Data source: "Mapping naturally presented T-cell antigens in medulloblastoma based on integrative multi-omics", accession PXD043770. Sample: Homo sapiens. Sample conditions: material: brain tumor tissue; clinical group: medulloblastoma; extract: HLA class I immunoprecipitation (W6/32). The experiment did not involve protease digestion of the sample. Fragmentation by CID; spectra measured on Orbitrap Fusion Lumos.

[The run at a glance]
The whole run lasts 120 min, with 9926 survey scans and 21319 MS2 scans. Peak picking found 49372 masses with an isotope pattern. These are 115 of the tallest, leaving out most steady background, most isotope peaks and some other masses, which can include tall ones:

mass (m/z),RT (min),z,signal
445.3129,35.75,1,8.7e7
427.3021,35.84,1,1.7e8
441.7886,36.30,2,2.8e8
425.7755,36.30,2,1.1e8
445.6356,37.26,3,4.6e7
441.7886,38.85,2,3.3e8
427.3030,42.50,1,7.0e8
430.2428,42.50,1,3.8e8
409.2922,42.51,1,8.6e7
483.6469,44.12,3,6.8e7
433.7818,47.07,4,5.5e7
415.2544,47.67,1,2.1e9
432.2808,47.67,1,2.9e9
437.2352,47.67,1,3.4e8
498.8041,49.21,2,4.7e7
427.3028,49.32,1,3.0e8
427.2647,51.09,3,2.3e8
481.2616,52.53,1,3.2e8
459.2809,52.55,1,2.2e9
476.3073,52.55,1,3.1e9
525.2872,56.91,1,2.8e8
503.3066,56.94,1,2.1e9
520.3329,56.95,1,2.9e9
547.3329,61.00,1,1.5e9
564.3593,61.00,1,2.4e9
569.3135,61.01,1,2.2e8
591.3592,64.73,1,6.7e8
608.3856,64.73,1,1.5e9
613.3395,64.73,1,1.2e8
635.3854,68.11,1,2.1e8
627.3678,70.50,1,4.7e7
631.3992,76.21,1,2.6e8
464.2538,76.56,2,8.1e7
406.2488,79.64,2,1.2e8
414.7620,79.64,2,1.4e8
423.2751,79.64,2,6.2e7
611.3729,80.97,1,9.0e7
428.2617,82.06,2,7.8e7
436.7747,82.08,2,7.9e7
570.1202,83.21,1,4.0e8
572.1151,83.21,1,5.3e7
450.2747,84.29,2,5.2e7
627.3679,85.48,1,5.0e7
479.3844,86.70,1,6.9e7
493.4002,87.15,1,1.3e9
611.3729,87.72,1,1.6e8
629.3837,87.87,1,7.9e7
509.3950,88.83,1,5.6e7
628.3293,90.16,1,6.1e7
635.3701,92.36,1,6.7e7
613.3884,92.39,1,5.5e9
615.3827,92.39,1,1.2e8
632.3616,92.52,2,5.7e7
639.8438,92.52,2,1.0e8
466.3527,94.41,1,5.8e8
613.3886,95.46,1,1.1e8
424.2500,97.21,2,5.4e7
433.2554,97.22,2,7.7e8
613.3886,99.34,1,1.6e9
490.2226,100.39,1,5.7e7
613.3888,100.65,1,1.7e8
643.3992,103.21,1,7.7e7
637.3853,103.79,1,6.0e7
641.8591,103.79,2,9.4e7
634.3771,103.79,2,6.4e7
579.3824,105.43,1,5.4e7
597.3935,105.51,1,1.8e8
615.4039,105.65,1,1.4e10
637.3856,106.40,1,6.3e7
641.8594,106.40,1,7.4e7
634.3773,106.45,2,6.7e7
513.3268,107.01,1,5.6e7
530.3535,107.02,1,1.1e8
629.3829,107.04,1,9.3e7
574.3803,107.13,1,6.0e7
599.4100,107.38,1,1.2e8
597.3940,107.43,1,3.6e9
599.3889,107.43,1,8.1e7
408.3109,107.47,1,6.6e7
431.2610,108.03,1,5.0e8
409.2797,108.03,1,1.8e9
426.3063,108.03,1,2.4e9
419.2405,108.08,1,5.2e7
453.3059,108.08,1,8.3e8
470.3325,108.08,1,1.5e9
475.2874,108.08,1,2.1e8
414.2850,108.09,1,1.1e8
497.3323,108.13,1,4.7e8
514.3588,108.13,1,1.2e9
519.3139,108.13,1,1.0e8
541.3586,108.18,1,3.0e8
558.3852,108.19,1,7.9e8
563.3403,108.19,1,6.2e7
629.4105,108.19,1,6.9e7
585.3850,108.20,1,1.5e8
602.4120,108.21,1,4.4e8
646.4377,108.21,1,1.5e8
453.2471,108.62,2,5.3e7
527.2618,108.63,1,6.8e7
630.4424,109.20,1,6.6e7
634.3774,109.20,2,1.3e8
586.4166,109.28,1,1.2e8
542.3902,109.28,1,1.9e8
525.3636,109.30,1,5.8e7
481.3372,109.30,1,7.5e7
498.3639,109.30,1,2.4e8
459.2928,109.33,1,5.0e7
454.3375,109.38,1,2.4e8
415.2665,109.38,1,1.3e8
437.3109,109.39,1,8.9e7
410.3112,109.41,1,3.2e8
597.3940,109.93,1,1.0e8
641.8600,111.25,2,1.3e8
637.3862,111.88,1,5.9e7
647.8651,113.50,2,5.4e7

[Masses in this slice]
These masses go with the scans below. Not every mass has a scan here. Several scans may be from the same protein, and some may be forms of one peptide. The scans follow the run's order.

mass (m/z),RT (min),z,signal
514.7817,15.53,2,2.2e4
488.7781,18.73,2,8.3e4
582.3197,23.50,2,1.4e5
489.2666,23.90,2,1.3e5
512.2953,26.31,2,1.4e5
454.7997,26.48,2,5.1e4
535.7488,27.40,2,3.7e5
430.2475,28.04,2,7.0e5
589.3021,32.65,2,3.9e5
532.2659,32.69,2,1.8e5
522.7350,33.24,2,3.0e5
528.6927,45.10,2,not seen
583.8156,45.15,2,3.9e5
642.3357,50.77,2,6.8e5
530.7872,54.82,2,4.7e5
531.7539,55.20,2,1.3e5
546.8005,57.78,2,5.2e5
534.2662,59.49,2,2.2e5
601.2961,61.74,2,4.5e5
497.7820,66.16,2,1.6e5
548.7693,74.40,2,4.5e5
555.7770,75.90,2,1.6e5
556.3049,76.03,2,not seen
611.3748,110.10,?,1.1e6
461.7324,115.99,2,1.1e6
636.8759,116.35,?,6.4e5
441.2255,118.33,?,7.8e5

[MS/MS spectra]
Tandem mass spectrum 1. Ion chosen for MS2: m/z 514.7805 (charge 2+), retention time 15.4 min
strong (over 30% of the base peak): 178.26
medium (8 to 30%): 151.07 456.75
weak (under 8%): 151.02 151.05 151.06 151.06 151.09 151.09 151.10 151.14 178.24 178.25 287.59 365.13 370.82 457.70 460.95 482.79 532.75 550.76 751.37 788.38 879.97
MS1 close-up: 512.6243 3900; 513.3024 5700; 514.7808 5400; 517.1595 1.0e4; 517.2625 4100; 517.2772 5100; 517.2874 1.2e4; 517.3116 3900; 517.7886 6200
Ion assignments: none made
Sequence: unassigned

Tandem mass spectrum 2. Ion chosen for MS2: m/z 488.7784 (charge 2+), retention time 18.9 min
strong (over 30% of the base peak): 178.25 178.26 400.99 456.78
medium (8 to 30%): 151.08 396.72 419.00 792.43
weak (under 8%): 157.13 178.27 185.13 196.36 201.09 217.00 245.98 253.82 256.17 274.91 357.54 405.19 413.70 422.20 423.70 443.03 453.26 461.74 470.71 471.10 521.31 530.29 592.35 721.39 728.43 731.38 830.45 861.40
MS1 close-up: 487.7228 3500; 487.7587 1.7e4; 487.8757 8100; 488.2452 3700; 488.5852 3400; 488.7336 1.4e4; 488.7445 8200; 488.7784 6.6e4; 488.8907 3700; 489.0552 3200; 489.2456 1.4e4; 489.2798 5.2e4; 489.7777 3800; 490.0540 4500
Ion assignments: {"y4": 521.31, "y5": 592.35, "y6": 721.39, "y7": 792.43, "y7++": 396.72, "y8++": 453.26, "b2": 185.13, "b3": 256.17, "b7": 731.38, "b8": 830.45, "y7-CH4SO": 728.43, "a2": 157.13, "prec-CH4SO++": 456.78}
Sequence: AIAEAM[Oxidation]KVK
Chance of being right: 0.99
Also possible: none

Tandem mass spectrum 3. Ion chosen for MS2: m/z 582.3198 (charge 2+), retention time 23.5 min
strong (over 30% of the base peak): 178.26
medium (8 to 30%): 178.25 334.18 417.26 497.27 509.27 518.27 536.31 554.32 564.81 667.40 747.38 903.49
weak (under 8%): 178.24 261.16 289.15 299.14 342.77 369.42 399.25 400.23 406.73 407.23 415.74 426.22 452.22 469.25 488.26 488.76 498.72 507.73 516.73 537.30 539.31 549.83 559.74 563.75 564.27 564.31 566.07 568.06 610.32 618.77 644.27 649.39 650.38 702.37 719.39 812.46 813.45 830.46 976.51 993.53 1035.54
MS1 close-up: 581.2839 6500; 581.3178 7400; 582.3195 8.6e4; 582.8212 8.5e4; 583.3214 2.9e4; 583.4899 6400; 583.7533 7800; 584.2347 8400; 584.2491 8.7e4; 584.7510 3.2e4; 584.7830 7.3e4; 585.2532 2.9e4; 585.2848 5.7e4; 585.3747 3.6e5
Ion assignments: {"y2": 261.16, "y3": 417.26, "y4": 554.32, "y5": 667.40, "y6": 830.46, "y6++": 415.74, "y7": 993.53, "y7++": 497.27, "b3": 334.18, "b5": 610.32, "b6": 747.38, "b7": 903.49, "b8++": 509.27, "y3-H2O": 399.25, "y3-NH3": 400.23, "y4-H2O": 536.31, "y5-NH3": 650.38, "a6": 719.39}
Sequence: GLYYIHRNK
Chance of being right: 0.99
Also possible: none

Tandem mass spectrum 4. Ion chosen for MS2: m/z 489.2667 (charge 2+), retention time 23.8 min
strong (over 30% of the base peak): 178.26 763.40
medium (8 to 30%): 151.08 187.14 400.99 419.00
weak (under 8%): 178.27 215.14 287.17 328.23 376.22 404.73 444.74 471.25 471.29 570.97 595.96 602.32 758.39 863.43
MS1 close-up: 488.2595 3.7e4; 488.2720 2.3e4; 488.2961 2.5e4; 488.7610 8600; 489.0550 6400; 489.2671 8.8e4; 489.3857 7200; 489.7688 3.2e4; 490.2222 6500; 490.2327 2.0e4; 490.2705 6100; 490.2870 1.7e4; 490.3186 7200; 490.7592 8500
Ion assignments: {"y4": 376.22, "y8": 763.40, "b2": 215.14, "b6": 602.32, "b9++": 444.74, "y3-H2O": 287.17, "a2": 187.14}
Sequence: TISSNVASKA
Chance of being right: 0.90
Also possible: none

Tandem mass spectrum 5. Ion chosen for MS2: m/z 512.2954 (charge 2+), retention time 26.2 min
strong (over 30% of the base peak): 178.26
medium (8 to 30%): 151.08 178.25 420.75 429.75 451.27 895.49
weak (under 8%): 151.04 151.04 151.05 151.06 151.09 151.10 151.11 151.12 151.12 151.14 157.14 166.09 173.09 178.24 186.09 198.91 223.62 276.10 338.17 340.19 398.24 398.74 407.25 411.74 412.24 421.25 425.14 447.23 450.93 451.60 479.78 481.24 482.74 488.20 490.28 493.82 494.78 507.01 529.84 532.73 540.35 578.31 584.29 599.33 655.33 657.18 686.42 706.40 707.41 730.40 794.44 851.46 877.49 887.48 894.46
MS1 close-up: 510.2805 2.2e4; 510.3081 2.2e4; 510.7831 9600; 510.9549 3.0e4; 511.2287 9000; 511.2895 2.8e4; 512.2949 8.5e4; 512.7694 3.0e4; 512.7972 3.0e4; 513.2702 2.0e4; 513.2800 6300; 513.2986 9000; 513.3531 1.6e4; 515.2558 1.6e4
Ion assignments: {"y1": 166.09, "y3": 338.17, "y6": 707.41, "y7": 794.44, "y8": 895.49, "b6": 686.42, "b8++": 429.75, "y8-H2O": 877.49, "b5-H2O": 540.35, "b8-H2O++": 420.75, "b8-NH3++": 421.25}
Sequence: KTSKLQTAF
Chance of being right: 0.99
Also possible: none

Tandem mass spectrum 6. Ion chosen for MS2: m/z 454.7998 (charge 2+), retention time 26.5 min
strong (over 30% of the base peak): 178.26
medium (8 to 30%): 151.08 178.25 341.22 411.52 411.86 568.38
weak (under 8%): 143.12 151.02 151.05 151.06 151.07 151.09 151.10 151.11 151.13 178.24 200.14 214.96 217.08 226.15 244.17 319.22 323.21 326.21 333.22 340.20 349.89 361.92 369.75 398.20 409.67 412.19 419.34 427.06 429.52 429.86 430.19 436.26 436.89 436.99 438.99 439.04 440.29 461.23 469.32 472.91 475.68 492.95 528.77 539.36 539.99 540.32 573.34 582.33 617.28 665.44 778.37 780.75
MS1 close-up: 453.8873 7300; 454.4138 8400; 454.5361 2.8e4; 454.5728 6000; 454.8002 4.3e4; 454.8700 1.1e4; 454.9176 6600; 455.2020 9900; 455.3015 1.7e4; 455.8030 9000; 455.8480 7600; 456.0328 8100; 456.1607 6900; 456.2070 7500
Ion assignments: {"y2": 244.17, "y3": 341.22, "y4": 440.29, "y5": 539.36, "y7++": 369.75, "b5": 469.32, "b6": 568.38, "b7": 665.44, "b7++": 333.22, "y3-H2O": 323.21, "b5-H2O++": 226.15, "a2": 143.12}
Sequence: GLAKVVPPK
Chance of being right: 0.99
Also possible: none

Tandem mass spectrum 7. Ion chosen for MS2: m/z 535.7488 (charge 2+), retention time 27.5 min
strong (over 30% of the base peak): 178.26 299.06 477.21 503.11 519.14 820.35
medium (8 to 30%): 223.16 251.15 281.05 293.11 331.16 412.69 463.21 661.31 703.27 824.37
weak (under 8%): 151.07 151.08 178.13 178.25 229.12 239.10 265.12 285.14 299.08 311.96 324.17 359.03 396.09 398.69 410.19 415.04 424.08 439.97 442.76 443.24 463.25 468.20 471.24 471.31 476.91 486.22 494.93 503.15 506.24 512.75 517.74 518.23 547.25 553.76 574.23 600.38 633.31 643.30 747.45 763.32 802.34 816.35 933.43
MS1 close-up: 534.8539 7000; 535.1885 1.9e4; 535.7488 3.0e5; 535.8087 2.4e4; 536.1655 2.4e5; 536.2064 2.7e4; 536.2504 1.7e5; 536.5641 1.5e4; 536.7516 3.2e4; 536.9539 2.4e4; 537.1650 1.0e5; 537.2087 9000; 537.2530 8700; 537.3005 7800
Ion assignments: {"y3": 410.19, "y4": 547.25, "y6": 763.32, "y7": 820.35, "y8": 933.43, "b2": 251.15, "b6": 661.31, "b6++": 331.16, "b7": 824.37, "b7++": 412.69, "b8++": 477.21, "y2-H2O": 229.12, "y7-H2O": 802.34, "b5-H2O": 506.24, "b6-H2O": 643.30, "b8-H2O++": 468.20, "a2": 223.16, "a6": 633.31, "internal YE-CO": 265.12, "internal YE": 293.11}
Sequence: HIGSEHYEV
Chance of being right: 0.99
Also possible: none

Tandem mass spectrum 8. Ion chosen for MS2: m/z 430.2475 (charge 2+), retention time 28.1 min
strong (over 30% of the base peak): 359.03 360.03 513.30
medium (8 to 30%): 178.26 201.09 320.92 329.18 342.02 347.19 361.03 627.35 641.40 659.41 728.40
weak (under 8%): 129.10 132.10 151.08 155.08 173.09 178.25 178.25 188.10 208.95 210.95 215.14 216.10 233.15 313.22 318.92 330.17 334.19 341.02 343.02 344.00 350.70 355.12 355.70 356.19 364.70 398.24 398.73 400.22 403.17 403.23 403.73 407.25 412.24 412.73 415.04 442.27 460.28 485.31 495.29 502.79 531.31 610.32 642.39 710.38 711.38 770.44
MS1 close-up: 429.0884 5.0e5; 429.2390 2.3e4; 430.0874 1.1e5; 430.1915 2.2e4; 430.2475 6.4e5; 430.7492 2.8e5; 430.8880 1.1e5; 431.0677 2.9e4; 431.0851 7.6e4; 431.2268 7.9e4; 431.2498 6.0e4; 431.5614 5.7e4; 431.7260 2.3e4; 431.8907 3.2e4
Ion assignments: {"y1": 132.10, "y2": 233.15, "y3": 347.19, "y4": 460.28, "y5": 531.31, "y6": 659.41, "b2": 201.09, "b3": 329.18, "b4": 400.22, "b5": 513.30, "b6": 627.35, "b7": 728.40, "b7++": 364.70, "y2-H2O": 215.14, "y3-NH3": 330.17, "y4-H2O": 442.27, "y6-H2O": 641.40, "y7-H2O": 770.44, "b5-H2O": 495.29, "b6-NH3": 610.32, "b7-H2O": 710.38, "b7-H2O++": 355.70, "b7-NH3++": 356.19, "a2": 173.09, "a5": 485.31, "internal NT-CO": 188.10, "internal NT": 216.10, "internal KAI": 313.22}
Sequence: AEKAINTL
Chance of being right: 0.99
Also possible: none

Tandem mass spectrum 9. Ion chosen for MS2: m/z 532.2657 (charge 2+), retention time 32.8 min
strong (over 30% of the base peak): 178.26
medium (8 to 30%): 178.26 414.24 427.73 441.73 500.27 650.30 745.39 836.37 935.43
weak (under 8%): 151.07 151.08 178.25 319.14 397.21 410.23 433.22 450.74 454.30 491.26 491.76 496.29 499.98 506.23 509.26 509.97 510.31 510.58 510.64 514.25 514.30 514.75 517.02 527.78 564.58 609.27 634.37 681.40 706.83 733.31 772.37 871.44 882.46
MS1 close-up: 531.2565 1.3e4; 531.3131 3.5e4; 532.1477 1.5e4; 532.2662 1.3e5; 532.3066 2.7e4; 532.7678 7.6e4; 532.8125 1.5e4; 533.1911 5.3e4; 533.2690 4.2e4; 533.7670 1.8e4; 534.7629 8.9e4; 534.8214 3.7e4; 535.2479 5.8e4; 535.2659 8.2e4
Ion assignments: {"y2": 319.14, "y5": 650.30, "y7": 836.37, "y8": 935.43, "b4": 414.24, "b7": 745.39, "b8": 882.46, "b8++": 441.73, "y7-CH4SO": 772.37, "y8-CH4SO": 871.44, "b4-NH3": 397.21, "b7-CH4SO": 681.40, "b8-NH3++": 433.22, "prec-CH4SO++": 500.27}
Sequence: KVADM[Oxidation]ALHY
Chance of being right: 0.99
Also possible: none

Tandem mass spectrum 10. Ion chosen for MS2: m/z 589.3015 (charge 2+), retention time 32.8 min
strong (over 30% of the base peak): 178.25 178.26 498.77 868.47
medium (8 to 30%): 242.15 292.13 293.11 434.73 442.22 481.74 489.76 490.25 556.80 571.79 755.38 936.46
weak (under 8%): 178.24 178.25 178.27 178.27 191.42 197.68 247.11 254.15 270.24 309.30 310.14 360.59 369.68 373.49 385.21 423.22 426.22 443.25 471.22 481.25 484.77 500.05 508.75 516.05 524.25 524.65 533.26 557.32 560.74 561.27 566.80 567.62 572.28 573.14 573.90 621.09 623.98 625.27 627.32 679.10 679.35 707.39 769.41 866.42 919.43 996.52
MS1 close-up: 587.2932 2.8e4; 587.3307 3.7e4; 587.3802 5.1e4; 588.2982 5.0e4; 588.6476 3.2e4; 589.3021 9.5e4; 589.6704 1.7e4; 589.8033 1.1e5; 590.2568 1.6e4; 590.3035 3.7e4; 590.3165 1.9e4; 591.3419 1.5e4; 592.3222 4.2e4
Ion assignments: {"y2": 310.14, "y3": 423.22, "y5": 707.39, "y7": 936.46, "b2": 242.15, "b4": 471.22, "b5": 627.32, "b6": 755.38, "b7": 868.47, "b7++": 434.73, "b8": 996.52, "b8++": 498.77, "y2-H2O": 292.13, "y2-NH3": 293.11, "y7-NH3": 919.43, "y8-NH3++": 524.25, "b6-NH3++": 369.68, "b7-NH3++": 426.22, "b8-H2O++": 489.76, "b8-NH3++": 490.25}
Sequence: IQNDRQLQY
Chance of being right: 0.99
Also possible: none

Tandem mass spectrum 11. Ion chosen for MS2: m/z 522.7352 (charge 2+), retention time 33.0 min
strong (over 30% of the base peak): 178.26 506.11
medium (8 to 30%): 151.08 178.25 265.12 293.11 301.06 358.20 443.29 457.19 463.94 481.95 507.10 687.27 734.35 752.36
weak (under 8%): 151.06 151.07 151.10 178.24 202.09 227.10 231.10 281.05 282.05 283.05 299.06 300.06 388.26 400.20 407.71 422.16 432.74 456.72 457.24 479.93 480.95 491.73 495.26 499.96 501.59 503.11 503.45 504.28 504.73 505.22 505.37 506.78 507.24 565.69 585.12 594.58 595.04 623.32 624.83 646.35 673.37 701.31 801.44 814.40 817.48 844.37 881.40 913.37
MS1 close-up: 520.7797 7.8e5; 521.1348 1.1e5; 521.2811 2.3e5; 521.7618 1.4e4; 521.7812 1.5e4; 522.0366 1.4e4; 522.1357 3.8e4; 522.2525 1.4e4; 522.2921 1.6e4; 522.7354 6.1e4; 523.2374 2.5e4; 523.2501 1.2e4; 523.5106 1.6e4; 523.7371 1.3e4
Ion assignments: {"y3": 358.20, "y4": 495.26, "y5": 623.32, "y6": 752.36, "y7": 881.40, "b2": 293.11, "b3": 422.16, "b5": 687.27, "b7": 913.37, "b7++": 457.19, "y6-H2O": 734.35, "a2": 265.12}
Sequence: YEEQHPEL
Chance of being right: 0.99
Also possible: none

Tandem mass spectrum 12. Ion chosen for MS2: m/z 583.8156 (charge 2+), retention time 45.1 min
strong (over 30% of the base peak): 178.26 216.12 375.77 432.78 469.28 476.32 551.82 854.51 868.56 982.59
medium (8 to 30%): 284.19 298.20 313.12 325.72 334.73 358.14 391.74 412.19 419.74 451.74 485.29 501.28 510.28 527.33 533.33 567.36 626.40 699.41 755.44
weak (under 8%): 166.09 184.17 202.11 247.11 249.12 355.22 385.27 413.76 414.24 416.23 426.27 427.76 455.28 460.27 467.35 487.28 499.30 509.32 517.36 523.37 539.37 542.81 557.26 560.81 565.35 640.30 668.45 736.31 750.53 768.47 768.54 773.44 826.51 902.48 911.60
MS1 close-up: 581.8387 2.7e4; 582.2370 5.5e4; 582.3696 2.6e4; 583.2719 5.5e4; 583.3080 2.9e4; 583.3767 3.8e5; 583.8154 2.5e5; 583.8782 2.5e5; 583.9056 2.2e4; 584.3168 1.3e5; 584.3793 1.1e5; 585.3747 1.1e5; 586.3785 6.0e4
Ion assignments: {"y1": 166.09, "y2": 313.12, "y3": 412.19, "y5": 640.30, "b3": 414.24, "b4": 527.33, "b5": 626.40, "b6": 755.44, "b7": 854.51, "b7++": 427.76, "b8++": 501.28, "y2-CH4SO": 249.12, "b4-H2O": 509.32, "a7": 826.51, "prec-CH4SO++": 551.82}
Sequence: REKIVEVM[Oxidation]F
Chance of being right: 0.99
Also possible: none

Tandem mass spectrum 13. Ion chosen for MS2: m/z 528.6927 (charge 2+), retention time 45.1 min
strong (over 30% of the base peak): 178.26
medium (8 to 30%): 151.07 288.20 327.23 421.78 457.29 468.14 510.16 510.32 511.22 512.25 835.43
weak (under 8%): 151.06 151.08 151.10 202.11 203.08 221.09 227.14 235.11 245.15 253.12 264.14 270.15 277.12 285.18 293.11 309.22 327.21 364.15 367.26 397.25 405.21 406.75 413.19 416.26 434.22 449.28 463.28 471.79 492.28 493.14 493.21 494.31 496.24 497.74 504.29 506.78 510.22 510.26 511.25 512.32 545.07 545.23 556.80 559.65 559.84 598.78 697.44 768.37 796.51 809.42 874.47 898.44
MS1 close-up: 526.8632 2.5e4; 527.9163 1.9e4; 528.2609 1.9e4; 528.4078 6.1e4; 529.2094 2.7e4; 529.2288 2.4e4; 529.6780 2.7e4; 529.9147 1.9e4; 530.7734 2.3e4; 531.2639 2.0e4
Ion assignments: none made
Sequence: no reliable match

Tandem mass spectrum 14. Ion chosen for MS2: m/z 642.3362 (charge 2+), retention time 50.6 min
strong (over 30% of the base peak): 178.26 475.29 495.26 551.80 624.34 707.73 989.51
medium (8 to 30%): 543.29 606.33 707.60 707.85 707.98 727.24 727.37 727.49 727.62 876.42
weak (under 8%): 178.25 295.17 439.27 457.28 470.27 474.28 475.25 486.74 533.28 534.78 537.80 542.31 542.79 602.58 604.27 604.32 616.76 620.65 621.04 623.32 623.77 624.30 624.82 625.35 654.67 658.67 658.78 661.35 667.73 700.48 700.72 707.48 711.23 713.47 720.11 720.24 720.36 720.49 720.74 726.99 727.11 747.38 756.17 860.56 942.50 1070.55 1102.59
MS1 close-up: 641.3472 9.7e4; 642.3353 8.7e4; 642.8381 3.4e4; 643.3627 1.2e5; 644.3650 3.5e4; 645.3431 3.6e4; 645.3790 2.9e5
Ion assignments: {"y2": 295.17, "y7": 942.50, "y8": 1070.55, "b4": 470.27, "b6": 747.38, "b7": 876.42, "b8": 989.51, "b8++": 495.26, "b9": 1102.59, "b9++": 551.80, "b8-NH3++": 486.74, "b9-H2O++": 542.79, "b9-NH3++": 543.29}
Sequence: NVQKNYELLY
Chance of being right: 0.99
Also possible: none

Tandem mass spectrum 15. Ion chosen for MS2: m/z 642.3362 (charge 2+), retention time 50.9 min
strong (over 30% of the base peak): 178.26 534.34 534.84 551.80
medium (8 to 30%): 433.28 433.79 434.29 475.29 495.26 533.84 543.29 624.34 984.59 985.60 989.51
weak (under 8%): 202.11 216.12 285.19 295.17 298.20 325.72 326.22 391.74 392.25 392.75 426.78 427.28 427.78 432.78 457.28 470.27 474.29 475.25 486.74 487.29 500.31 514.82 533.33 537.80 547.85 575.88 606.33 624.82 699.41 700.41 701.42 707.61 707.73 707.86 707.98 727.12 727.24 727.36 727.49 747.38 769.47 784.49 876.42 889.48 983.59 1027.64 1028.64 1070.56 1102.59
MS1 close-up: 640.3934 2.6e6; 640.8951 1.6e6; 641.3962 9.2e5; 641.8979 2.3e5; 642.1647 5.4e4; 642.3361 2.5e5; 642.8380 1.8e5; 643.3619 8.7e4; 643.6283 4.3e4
The same precursor as scan 14 and at about the same time. Recurring here: scan 14's b6, b7, b8, b8++, b9, b9++, y2 and y8.
Ion assignments: {"y2": 295.17, "y8": 1070.56, "b4": 470.27, "b6": 747.38, "b7": 876.42, "b8": 989.51, "b8++": 495.26, "b9": 1102.59, "b9++": 551.80, "b8-NH3++": 486.74, "b9-NH3++": 543.29}
Sequence: NVQKNYELLY
Chance of being right: 0.99
Also possible: none

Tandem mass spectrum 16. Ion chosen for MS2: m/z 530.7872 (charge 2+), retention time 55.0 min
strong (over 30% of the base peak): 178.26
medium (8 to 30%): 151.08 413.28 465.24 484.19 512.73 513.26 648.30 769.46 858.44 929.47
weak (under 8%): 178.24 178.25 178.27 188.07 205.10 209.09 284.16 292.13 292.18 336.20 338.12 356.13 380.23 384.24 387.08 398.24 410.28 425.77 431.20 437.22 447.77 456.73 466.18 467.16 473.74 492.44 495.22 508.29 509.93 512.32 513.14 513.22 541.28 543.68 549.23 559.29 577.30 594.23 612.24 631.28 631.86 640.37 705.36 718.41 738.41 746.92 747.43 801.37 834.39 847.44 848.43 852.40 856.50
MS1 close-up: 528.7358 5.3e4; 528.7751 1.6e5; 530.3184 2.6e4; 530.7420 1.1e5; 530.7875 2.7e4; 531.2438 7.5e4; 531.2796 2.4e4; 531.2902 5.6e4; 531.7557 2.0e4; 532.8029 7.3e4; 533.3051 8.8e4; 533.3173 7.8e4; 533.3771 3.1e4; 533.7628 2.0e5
Ion assignments: {"y4": 413.28, "b2": 205.10, "b3": 292.13, "b6": 648.30, "b8": 858.44, "b9": 929.47, "b6-NH3": 631.28}
Sequence: GFSELNPLAL
Chance of being right: 0.98
Also possible: none

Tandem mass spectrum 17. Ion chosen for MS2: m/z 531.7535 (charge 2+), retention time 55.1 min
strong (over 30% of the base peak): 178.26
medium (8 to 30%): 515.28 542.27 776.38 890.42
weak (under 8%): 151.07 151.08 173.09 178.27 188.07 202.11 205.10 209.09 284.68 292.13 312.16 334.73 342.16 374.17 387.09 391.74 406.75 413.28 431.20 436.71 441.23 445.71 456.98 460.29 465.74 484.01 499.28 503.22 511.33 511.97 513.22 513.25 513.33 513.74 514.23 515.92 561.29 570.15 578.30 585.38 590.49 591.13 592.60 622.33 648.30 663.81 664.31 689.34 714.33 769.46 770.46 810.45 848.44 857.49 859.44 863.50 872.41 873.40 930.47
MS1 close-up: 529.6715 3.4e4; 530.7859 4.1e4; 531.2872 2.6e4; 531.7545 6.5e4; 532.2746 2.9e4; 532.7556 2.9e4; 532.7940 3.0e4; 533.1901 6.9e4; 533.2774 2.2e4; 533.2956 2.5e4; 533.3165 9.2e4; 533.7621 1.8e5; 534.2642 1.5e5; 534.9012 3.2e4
Ion assignments: {"y1": 205.10, "y2": 342.16, "y3": 441.23, "y4": 542.27, "y5": 689.34, "y6": 776.38, "y7": 890.42, "y7++": 445.71, "b2": 173.09, "b4": 374.17, "y7-H2O": 872.41, "y7-H2O++": 436.71, "b5-H2O": 503.22}
Sequence: TANSFTVHW
Chance of being right: 0.99
Also possible: none

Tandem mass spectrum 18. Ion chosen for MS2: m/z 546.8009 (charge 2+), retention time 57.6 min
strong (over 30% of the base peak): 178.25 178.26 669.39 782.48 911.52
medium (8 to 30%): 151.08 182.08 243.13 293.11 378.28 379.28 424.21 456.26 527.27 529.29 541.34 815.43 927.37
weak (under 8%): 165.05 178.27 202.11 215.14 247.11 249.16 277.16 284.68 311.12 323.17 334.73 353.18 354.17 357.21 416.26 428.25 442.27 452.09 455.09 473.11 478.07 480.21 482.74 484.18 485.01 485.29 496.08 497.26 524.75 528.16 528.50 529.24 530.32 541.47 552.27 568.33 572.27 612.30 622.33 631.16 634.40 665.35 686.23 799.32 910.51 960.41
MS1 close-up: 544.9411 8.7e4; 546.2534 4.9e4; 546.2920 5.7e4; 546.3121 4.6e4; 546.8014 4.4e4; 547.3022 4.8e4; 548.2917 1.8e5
Ion assignments: {"y1": 182.08, "y2": 311.12, "y3": 424.21, "y4": 552.27, "y5": 665.35, "b3": 357.21, "b4": 428.25, "b5": 541.34, "b6": 669.39, "b7": 782.48, "b8": 911.52, "b8++": 456.26, "y2-H2O": 293.11, "internal LE-CO": 215.14, "internal LE": 243.13}
Sequence: KIDALQLEY
Chance of being right: 0.99
Also possible: none

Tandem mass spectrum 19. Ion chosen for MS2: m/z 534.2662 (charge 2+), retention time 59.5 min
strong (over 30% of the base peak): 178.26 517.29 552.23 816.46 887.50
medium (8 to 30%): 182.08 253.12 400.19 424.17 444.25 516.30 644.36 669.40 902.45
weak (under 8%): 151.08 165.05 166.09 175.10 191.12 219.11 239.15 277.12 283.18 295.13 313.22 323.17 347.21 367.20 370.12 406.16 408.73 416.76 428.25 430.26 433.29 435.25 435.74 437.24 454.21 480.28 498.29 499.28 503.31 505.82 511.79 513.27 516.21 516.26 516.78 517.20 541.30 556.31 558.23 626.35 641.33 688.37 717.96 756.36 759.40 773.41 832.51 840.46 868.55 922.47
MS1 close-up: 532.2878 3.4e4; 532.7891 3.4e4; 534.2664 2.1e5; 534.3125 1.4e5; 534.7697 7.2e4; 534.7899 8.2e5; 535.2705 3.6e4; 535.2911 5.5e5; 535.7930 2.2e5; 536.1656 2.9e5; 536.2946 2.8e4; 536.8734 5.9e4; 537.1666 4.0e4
Ion assignments: {"y1": 166.09, "y2": 295.13, "y3": 424.17, "y4": 552.23, "b5": 516.30, "b6": 644.36, "b7": 773.41, "b8": 902.45, "y2-H2O": 277.12, "y3-H2O": 406.16, "b5-H2O": 498.29, "b6-H2O": 626.35}
Sequence: LSTTIQEEF
Chance of being right: 0.99
Also possible: none
Probable second peptide in the scan: KLADQIFAY [z=2] - y1 182.08, y2 253.12, b3 313.22, y3 400.19, b4 428.25, y4 513.27, b5 556.31, y5 641.33, b6 669.40, y6 756.36, b7 816.46, b8 887.50

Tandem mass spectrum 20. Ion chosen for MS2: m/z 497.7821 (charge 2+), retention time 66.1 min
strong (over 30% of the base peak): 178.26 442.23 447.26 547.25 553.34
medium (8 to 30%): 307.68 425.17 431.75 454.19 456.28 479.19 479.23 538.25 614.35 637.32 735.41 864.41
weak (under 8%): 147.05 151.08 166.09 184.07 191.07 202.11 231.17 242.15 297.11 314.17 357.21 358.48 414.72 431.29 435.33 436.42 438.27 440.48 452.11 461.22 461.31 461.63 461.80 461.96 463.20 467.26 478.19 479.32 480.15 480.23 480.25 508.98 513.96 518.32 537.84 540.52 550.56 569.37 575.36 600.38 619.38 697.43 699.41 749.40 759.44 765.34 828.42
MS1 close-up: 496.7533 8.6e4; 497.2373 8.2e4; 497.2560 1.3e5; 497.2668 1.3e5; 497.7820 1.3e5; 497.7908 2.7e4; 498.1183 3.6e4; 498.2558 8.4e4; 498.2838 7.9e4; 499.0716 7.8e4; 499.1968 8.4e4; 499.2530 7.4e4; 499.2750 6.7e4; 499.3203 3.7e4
Ion assignments: {"y4": 456.28, "y5": 553.34, "b3": 314.17, "b4": 442.23, "b7": 735.41, "y2-H2O": 242.15, "y4-H2O": 438.27}
Sequence: AELQPPVQL
Chance of being right: 0.98
Also possible: none

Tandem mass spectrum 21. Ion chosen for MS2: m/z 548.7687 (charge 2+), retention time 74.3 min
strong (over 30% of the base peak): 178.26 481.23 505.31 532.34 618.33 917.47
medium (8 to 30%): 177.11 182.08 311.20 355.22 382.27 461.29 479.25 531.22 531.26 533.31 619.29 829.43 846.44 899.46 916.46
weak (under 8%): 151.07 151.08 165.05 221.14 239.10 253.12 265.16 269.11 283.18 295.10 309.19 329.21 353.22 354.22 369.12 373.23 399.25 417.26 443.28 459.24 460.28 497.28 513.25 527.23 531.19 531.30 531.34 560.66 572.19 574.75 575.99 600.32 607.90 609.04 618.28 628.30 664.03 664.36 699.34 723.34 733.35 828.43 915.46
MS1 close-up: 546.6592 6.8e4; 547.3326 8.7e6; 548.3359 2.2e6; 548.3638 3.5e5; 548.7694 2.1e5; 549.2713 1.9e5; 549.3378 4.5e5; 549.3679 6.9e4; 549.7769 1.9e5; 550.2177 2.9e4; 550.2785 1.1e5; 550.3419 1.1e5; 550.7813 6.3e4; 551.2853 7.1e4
Ion assignments: {"y1": 182.08, "y2": 269.11, "y4": 479.25, "b6": 618.28, "b8": 828.43, "b9": 915.46}
Sequence: NLFGGEPLSY
Chance of being right: 0.90
Also possible: none

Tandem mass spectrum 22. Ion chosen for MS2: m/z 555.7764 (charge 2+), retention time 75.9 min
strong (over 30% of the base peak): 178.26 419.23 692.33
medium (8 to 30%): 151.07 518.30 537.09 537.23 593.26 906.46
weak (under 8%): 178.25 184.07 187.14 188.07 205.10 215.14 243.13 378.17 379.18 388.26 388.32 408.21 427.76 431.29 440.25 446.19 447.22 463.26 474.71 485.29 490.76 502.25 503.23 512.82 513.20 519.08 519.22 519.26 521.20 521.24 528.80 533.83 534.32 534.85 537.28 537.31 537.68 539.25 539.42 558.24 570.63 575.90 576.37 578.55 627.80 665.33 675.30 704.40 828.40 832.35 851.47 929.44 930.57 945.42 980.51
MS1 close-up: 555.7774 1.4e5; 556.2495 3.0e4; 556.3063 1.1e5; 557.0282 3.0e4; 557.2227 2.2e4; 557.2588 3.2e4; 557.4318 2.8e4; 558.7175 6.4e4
Ion assignments: {"y1": 205.10, "y3": 419.23, "y4": 518.30, "b5": 593.26, "b6": 692.33, "b8": 906.46, "b6-NH3": 675.30}
Sequence: YSNEVVTLW
Chance of being right: 0.50
Also possible: none of these, 0.50
Probable second peptide in the scan: FIGEFAYTY [z=2] - y3 446.19, b4 447.22, b6 665.33, b7 828.40, b8 929.44

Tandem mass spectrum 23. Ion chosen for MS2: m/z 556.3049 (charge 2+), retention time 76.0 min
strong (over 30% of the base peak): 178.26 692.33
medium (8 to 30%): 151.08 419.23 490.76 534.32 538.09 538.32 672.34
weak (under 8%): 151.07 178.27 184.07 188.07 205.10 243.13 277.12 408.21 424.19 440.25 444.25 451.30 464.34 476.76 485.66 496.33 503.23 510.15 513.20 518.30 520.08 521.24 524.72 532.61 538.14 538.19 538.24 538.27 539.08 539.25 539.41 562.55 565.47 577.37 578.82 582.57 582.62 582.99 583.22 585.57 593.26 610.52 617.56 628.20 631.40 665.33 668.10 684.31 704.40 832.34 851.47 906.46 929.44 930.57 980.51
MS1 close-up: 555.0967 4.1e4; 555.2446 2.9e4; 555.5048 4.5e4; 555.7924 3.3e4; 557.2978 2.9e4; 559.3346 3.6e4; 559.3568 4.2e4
Ion assignments: {"y3": 408.21, "b4": 444.25, "b6": 704.40, "b7": 851.47, "b8": 980.51, "b8++": 490.76, "y2-H2O": 243.13}
Sequence: SEKVIFFEL
Chance of being right: 0.80
Also possible: none of these, 0.20

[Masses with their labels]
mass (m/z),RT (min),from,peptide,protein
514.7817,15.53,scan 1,not assigned,-
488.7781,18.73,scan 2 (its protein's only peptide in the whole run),AIAEAM[Oxidation]KVK,DACH1 (rests on one peptide)
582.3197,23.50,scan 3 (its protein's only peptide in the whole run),GLYYIHRNK,CDK9 (rests on one peptide)
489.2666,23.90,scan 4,TISSNVASKA,"KRT2 (or a close relative), a contaminant"
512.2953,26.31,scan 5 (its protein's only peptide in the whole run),KTSKLQTAF,KBTBD2 (rests on one peptide)
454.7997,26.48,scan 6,GLAKVVPPK,KDM4A
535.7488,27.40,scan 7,HIGSEHYEV,ASNS
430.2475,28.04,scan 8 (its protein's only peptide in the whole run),AEKAINTL,ELAVL4 (or a close relative) (rests on one peptide)
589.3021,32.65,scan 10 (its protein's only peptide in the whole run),IQNDRQLQY,TFIP11 (rests on one peptide)
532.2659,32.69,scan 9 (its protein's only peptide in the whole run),KVADM[Oxidation]ALHY,CCT8 (rests on one peptide)
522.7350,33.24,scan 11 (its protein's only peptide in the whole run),YEEQHPEL,IL32 (rests on one peptide)
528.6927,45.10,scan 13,not assigned,-
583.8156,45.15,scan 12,REKIVEVM[Oxidation]F,ACTR2
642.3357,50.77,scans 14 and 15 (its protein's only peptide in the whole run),NVQKNYELLY,EFR3A (rests on one peptide)
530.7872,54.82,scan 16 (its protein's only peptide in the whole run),GFSELNPLAL,TDRD5 (rests on one peptide)
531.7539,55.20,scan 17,TANSFTVHW,FN1
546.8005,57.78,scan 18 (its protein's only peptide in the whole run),KIDALQLEY,BRAP (rests on one peptide)
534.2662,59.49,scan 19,LSTTIQEEF,MCM6
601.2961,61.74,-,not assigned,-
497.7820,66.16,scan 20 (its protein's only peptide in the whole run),AELQPPVQL,CAMSAP1 (rests on one peptide)
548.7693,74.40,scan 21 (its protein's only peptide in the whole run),NLFGGEPLSY,TFRC (rests on one peptide)
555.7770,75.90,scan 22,YSNEVVTLW (uncertain),"CDK17 (or a close relative), if the peptide is right"
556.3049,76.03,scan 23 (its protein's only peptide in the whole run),SEKVIFFEL (uncertain),"TMED5, if the peptide is right (rests on one peptide)"
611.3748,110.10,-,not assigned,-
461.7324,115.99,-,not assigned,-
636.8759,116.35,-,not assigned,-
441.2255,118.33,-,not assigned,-